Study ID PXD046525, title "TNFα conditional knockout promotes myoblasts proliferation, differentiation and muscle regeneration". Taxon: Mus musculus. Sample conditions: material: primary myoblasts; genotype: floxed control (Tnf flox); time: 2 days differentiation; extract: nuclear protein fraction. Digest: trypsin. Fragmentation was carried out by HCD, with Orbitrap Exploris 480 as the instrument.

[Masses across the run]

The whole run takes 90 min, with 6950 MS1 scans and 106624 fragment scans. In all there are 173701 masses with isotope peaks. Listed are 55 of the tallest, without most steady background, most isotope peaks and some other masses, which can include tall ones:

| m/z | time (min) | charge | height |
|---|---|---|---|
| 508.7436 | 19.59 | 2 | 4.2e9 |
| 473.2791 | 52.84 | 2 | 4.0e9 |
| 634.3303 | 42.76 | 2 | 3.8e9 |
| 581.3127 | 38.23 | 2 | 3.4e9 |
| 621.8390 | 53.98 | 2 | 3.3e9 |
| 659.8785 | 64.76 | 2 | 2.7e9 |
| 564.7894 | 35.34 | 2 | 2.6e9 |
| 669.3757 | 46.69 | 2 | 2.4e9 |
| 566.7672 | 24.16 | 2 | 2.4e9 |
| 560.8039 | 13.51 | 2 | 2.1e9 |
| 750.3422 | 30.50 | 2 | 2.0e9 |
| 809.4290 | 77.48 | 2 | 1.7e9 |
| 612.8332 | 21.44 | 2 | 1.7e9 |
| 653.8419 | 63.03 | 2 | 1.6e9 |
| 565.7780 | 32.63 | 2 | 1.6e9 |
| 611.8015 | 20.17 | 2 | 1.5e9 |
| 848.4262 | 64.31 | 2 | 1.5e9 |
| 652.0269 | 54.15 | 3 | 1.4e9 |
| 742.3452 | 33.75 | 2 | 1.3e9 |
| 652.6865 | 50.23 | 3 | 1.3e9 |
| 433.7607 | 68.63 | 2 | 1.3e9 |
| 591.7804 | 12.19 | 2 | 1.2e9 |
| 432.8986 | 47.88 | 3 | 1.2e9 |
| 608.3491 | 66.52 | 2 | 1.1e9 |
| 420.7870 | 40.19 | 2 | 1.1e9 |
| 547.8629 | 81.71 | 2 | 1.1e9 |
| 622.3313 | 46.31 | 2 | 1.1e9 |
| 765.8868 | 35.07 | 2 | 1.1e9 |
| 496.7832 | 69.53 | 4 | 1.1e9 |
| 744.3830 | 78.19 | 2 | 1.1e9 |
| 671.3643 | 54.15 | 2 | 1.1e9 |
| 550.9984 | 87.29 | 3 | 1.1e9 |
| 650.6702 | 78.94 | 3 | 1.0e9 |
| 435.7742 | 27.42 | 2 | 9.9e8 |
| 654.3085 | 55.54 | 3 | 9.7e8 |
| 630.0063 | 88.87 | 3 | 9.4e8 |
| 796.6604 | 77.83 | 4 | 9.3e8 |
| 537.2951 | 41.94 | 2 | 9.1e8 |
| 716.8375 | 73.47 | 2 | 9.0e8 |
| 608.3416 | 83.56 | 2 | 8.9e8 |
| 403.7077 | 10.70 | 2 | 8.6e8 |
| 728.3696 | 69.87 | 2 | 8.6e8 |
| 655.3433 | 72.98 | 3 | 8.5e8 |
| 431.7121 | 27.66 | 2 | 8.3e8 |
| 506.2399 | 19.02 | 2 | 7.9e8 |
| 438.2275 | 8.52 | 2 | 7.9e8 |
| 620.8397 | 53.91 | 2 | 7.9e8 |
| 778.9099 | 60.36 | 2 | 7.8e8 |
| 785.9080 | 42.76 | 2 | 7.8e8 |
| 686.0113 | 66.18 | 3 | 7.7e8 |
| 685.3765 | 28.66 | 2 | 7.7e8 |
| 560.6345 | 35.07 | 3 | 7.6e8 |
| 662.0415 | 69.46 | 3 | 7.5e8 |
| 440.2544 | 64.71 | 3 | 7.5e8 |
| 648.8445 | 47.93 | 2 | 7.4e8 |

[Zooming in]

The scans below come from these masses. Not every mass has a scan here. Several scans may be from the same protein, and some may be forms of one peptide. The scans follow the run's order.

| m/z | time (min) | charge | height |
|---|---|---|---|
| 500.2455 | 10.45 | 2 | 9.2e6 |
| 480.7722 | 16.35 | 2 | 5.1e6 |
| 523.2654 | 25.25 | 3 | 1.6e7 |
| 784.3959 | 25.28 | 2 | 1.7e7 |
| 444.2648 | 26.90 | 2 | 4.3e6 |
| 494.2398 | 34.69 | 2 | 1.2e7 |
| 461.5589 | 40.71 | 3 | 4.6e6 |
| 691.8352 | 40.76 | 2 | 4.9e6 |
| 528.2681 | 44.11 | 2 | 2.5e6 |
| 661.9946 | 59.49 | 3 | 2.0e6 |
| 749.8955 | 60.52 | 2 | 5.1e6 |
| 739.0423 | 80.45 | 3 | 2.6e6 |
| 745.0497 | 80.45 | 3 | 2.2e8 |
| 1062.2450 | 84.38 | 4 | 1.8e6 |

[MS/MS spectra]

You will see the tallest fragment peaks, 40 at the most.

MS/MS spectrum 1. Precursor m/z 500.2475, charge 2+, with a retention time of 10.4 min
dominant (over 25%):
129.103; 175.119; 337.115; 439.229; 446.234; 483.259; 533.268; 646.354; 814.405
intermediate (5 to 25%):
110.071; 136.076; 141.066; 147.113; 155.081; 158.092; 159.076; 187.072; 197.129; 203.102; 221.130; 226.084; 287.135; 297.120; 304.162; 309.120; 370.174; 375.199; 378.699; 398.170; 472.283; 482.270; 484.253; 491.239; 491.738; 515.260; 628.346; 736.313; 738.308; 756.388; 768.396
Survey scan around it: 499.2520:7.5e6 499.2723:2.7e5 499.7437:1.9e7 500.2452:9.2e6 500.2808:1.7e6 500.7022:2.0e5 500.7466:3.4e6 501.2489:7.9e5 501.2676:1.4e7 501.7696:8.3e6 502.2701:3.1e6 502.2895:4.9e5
Interpretation: no reliable match

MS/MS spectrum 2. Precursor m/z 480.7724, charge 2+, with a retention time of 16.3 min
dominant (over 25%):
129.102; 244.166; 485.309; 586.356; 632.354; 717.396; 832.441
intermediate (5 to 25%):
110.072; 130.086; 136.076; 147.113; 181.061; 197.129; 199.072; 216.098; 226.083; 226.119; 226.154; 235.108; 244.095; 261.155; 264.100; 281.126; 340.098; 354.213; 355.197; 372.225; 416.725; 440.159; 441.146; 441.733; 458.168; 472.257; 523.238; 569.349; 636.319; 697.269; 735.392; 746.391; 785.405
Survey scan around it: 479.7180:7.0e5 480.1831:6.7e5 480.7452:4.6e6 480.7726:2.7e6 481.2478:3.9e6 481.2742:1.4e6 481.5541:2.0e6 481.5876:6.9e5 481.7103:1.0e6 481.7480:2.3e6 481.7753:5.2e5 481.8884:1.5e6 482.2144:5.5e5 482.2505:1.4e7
Interpretation: KPVLMMNK
Est. probability: 0.99
From: Elongation factor 2 (Eef2, P58252)
Labelled peaks:
147.113: y1
261.155: y2
523.238: y4
636.319: y5
735.392: y6
832.441: y7
416.725: y7^2+
226.154: b2
569.349: b5
129.102: y1-18
130.086: y1-17
472.257: precursor-17^2+

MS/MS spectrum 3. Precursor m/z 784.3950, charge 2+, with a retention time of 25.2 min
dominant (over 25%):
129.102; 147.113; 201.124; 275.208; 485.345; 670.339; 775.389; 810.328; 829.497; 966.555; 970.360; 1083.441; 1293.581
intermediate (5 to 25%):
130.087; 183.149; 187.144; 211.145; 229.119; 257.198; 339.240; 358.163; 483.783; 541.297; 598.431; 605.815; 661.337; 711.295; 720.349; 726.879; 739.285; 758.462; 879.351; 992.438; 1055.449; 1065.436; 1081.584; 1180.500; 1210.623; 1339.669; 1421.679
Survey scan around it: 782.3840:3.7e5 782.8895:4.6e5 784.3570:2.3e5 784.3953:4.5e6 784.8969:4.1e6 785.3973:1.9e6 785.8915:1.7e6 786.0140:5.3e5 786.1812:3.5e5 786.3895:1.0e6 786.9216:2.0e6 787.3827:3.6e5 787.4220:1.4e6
Interpretation: DLEEDHAC[Carbamidomethyl]IPIKK
Est. probability: 0.99
From: Elongation factor 2 (Eef2, P58252)
Labelled peaks:
147.113: y1
275.208: y2
485.345: y4
598.431: y5
758.462: y6
829.497: y7
966.555: y8
483.783: y8^2+
1081.584: y9
541.297: y9^2+
1210.623: y10
605.815: y10^2+
1339.669: y11
670.339: y11^2+
726.879: y12^2+
229.119: b2
358.163: b3
739.285: b6
810.328: b7
970.360: b8
1083.441: b9
1180.500: b10
1293.581: b11
1421.679: b12
129.102: y1-18
130.087: y1-17
257.198: y2-18
661.337: y11-18^2+
1065.436: b9-18
201.124: a2
711.295: a6
1055.449: a9
775.389: precursor-18^2+
183.149: internal-IP-28
211.145: internal-IP
339.240: internal-PIK

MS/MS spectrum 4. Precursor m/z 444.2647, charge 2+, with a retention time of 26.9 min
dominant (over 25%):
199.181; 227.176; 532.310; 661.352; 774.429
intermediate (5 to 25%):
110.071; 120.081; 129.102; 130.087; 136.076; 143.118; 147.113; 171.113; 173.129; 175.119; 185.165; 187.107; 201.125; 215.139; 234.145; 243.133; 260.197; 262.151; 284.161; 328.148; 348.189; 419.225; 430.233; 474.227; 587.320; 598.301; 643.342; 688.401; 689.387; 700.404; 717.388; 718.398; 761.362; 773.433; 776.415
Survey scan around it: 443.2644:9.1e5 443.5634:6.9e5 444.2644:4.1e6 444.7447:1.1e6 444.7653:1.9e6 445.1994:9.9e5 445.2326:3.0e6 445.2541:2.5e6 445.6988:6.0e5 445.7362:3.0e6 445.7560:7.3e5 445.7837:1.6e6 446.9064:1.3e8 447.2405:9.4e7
Interpretation: LLEIANSK
Est. probability: 0.99
From: Ribosomal RNA processing protein 1 homolog B (Rrp1b, Q91YK2)
Labelled peaks:
147.113: y1
234.145: y2
348.189: y3
419.225: y4
532.310: y5
661.352: y6
227.176: b2
129.102: y1-18
130.087: y1-17
643.342: y6-18
199.181: a2
215.139: internal-LE-28
243.133: internal-LE

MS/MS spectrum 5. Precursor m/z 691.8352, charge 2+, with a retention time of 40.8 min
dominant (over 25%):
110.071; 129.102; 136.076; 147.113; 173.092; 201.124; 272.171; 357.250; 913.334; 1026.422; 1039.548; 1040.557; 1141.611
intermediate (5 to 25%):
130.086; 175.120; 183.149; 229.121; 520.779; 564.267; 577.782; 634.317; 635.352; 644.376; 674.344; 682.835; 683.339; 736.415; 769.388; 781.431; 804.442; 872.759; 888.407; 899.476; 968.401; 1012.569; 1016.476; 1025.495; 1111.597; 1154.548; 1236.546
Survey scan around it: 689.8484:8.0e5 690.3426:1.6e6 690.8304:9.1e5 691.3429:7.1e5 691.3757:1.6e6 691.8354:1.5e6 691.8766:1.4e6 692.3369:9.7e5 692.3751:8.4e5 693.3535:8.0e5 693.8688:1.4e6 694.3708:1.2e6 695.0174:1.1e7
Compared with scan 3, this peptide measures about 185.12 Da lighter. The peaks in common include scan 3's b2 and y1. Shifted by that mass: that scan's b12 to 1236.546 (b11 here), y7 to 644.376 (y6 here), y8 to 781.431 (y7 here), y10 to 1025.495 (y9 here), y11 to 1154.548 (y10 here).
Interpretation: DLEEDHACIPIK
Est. probability: 0.99
From: Elongation factor 2 (Eef2, P58252)
Labelled peaks:
147.113: y1
357.250: y3
644.376: y6
781.431: y7
1025.495: y9
1154.548: y10
577.782: y10^2+
634.317: y11^2+
229.121: b2
913.334: b8
1026.422: b9
1236.546: b11
129.102: y1-18
130.086: y1-17
201.124: a2
682.835: precursor-18^2+
110.071: immonium H
683.339: precursor-18^2+ isotope

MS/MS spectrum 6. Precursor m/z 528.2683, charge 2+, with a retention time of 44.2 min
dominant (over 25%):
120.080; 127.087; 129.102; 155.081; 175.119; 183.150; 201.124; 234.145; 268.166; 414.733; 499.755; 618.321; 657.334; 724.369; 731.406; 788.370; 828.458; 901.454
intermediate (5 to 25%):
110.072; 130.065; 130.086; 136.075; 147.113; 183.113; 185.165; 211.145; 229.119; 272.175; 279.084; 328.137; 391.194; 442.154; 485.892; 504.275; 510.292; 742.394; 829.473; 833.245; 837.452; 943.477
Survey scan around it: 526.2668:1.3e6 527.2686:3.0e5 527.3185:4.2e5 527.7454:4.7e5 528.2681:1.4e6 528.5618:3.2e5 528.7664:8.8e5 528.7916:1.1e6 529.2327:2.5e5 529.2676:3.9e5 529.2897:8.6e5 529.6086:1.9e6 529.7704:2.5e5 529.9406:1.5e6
Interpretation: GPLMM[Oxidation]YISK
Est. probability: 0.98
From: Elongation factor 2 (Eef2, P58252)
Labelled peaks:
147.113: y1
234.145: y2
510.292: y4
657.334: y5
788.370: y6
901.454: y7
499.755: y8^2+
155.081: b2
268.166: b3
129.102: y1-18
130.086: y1-17
724.369: y6-64
837.452: y7-64
127.087: a2
183.113: internal-IS-18
183.150: internal-PL-28
201.124: internal-IS
211.145: internal-PL
279.084: internal-MM[Oxidation]
136.075: immonium Y

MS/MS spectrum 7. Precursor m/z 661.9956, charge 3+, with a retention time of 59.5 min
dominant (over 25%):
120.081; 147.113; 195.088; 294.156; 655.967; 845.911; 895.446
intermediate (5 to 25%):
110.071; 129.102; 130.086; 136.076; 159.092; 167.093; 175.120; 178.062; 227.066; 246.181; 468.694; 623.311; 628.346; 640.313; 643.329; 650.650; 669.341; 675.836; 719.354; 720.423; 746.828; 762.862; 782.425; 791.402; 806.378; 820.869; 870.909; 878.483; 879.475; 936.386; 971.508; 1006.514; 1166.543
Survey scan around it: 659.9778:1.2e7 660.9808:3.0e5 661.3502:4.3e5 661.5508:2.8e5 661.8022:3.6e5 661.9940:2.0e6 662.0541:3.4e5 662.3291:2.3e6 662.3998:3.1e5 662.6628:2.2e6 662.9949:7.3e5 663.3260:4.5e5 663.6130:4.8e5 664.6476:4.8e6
Interpretation: GHVFEESQVAGTPMFVVK and a sodium ion in place of a proton (+21.982 Da), position not fixed by the fragments
Est. probability: 0.40
From: Elongation factor 2 (Eef2, P58252), if the peptide is right
Labelled peaks:
147.113: y1
246.181: y2
878.483: y8
845.911: y15^2+
895.446: y16^2+
195.088: b2
294.156: b3
936.386: b8
468.694: b8^2+
746.828: b14^2+
129.102: y1-18
130.086: y1-17
167.093: a2
110.071: immonium H
120.081: immonium F

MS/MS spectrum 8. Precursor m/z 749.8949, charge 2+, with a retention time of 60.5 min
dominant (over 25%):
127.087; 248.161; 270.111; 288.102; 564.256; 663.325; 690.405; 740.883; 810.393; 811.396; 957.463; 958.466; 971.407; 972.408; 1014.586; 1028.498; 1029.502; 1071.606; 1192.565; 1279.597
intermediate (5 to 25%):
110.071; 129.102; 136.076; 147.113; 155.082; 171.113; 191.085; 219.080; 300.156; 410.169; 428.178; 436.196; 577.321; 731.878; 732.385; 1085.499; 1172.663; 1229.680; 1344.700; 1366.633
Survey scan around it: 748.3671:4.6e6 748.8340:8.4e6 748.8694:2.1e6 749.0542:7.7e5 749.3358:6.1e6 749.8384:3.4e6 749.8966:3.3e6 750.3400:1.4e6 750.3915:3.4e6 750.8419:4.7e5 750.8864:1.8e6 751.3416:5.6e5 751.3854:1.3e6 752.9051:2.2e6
Interpretation: GPDGTGPNILTDITK
Est. probability: 0.99
From: Elongation factor 2 (Eef2, P58252)
Labelled peaks:
147.113: y1
248.161: y2
577.321: y5
690.405: y6
1014.586: y9
1071.606: y10
1172.663: y11
1229.680: y12
1344.700: y13
155.082: b2
270.111: b3
428.178: b5
129.102: y1-18
410.169: b5-18
127.087: a2
740.883: precursor-18^2+

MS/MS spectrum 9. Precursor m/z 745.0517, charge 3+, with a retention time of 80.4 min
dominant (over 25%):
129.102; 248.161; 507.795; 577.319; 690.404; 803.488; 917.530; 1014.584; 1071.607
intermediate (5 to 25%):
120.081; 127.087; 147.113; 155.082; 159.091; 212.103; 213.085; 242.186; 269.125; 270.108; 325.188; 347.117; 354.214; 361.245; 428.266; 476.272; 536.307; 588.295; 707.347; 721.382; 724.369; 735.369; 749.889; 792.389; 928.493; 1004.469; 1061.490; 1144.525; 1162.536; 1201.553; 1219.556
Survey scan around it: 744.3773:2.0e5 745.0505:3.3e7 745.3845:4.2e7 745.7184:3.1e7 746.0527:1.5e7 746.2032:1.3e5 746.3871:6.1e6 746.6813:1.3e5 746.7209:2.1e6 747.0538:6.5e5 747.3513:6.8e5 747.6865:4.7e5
Compared with scan 8, the neutral mass is about 734.36 Da heavier. Recurring here: scan 8's y1, y2, y5, y6, y9 and y10. Shifted by that mass: that scan's b3 to 1004.469 (b8 here), b5 to 1162.536 (b10 here).
Interpretation: KIWC[Carbamidomethyl]FGPDGTGPNILTDITK
Est. probability: 0.99
From: Elongation factor 2 (Eef2, P58252)
Labelled peaks:
147.113: y1
248.161: y2
361.245: y3
476.272: y4
577.319: y5
690.404: y6
803.488: y7
917.530: y8
1014.584: y9
507.795: y9^2+
1071.607: y10
536.307: y10^2+
721.382: y14^2+
749.889: y15^2+
242.186: b2
428.266: b3
588.295: b4
735.369: b5
792.389: b6
1004.469: b8
1061.490: b9
1162.536: b10
1219.556: b11
129.102: y1-18
1144.525: b10-18
1201.553: b11-18
127.087: internal-GP-28
155.082: internal-GP
212.103: internal-PN
213.085: internal-PD
269.125: internal-GPN
270.108: internal-GPD
325.188: internal-PNI
347.117: internal-WC[Carbamidomethyl]
120.081: immonium F
159.091: immonium W

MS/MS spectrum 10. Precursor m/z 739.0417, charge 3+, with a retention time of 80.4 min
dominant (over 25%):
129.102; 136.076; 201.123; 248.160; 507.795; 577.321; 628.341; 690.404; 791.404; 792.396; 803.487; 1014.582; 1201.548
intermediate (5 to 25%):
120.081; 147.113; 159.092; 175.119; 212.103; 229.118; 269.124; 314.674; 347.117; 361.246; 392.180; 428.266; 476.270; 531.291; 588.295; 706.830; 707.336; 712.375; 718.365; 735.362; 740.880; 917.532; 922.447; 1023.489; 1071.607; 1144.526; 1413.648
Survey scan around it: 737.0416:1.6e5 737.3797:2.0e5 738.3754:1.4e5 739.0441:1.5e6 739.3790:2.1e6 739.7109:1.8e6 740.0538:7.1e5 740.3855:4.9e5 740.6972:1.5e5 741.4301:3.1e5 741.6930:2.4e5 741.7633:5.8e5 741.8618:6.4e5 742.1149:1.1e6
Compared with scan 9, the neutral mass is about 18.03 Da lighter. Shared peaks include that scan's y4, y5, y6, y7, y8, y9, y9^2+ and y10. Shifted by that mass, divided by the ion's charge: scan 9's b10 to 1144.526, b11 to 1201.548, y14^2+ to 712.375, y15^2+ to 740.880.
Interpretation: KIWC[Carbamidomethyl]FGPDGT[Dehydrated]GPNILTDITK
Est. probability: 0.60
Also possible: KIWC[Carbamidomethyl]FGPD[Dehydrated]GTGPNILTDITK 0.25
From: Elongation factor 2 (Eef2, P58252)
Labelled peaks for the leading candidate:
147.113: y1
248.160: y2
361.246: y3
476.270: y4
577.321: y5
690.404: y6
803.487: y7
917.532: y8
1014.582: y9
507.795: y9^2+
1071.607: y10
712.375: y14^2+
740.880: y15^2+
428.266: b3
588.295: b4
735.362: b5
1144.526: b10
1201.548: b11
706.830: b13^2+
129.102: y1-18
201.123: internal-DI-28
212.103: internal-PN
229.118: internal-DI
269.124: internal-GPN
347.117: internal-WC[Carbamidomethyl]
120.081: immonium F
159.092: immonium W
707.336: b13^2+ isotope

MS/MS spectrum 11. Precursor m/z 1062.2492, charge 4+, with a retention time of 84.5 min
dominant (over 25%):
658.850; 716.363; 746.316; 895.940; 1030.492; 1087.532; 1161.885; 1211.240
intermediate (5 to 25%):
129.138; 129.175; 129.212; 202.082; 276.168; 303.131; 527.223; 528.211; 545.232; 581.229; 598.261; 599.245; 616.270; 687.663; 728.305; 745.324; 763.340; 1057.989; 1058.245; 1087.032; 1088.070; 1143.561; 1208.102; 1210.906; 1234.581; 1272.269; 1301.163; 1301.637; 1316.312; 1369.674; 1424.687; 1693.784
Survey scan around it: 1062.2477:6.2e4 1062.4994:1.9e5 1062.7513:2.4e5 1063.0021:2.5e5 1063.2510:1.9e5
Interpretation: SNTGGQAFPQC[Carbamidomethyl]VFDHWQILPGDPFDN[Deamidated]SSRPSQVVAETR
Est. probability: 0.90
From: Elongation factor 2 (Eef2, P58252)
Labelled peaks:
276.168: y2
658.850: y12^2+
716.363: y13^2+
895.940: y16^2+
1030.492: y19^2+
1087.032: y20^2+
1143.561: y21^2+
1161.885: y30^3+
1210.906: y31^3+
1234.581: y32^3+
202.082: b2
303.131: b3
545.232: b6
616.270: b7
763.340: b8
527.223: b6-18
528.211: b6-17
598.261: b7-18
599.245: b7-17
745.324: b8-18
746.316: b8-17
1057.989: precursor-17^4+
1058.245: precursor-17^4+ isotope
1211.240: y31^3+ isotope

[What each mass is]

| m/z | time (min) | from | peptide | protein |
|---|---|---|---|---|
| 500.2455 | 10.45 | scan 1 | unassigned | - |
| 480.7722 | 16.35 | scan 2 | KPVLMMNK | Eef2 |
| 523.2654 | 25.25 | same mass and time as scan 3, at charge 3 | DLEEDHAC[Carbamidomethyl]IPIKK | Eef2 |
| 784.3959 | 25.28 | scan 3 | DLEEDHAC[Carbamidomethyl]IPIKK | Eef2 |
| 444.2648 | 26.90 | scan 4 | LLEIANSK | Rrp1b |
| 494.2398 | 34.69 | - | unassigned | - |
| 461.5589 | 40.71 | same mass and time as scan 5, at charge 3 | DLEEDHACIPIK | Eef2 |
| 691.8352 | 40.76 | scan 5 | DLEEDHACIPIK | Eef2 |
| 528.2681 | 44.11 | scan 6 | GPLMM[Oxidation]YISK | Eef2 |
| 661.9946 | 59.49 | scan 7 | GHVFEESQVAGTPMFVVK with a sodium ion in place of a proton (+21.982 Da); the site is not settled (only a guess) | Eef2, if the peptide is right |
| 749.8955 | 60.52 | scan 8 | GPDGTGPNILTDITK | Eef2 |
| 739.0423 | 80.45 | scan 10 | KIWC[Carbamidomethyl]FGPDGT[Dehydrated]GPNILTDITK (site uncertain) | Eef2 |
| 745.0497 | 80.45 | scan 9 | KIWC[Carbamidomethyl]FGPDGTGPNILTDITK | Eef2 |
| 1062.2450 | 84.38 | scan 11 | SNTGGQAFPQC[Carbamidomethyl]VFDHWQILPGDPFDN[Deamidated]SSRPSQVVAETR | Eef2 |

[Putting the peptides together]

- Scans 2, 3, 5, 6, 8, 9, 10 and 11: 7 peptides of Elongation factor 2 (Eef2, P58252). These scans cover residues 152-159, 392-400, 560-572, 648-667 and 802-839 of its 858 residues. Scan 7 may belong here too.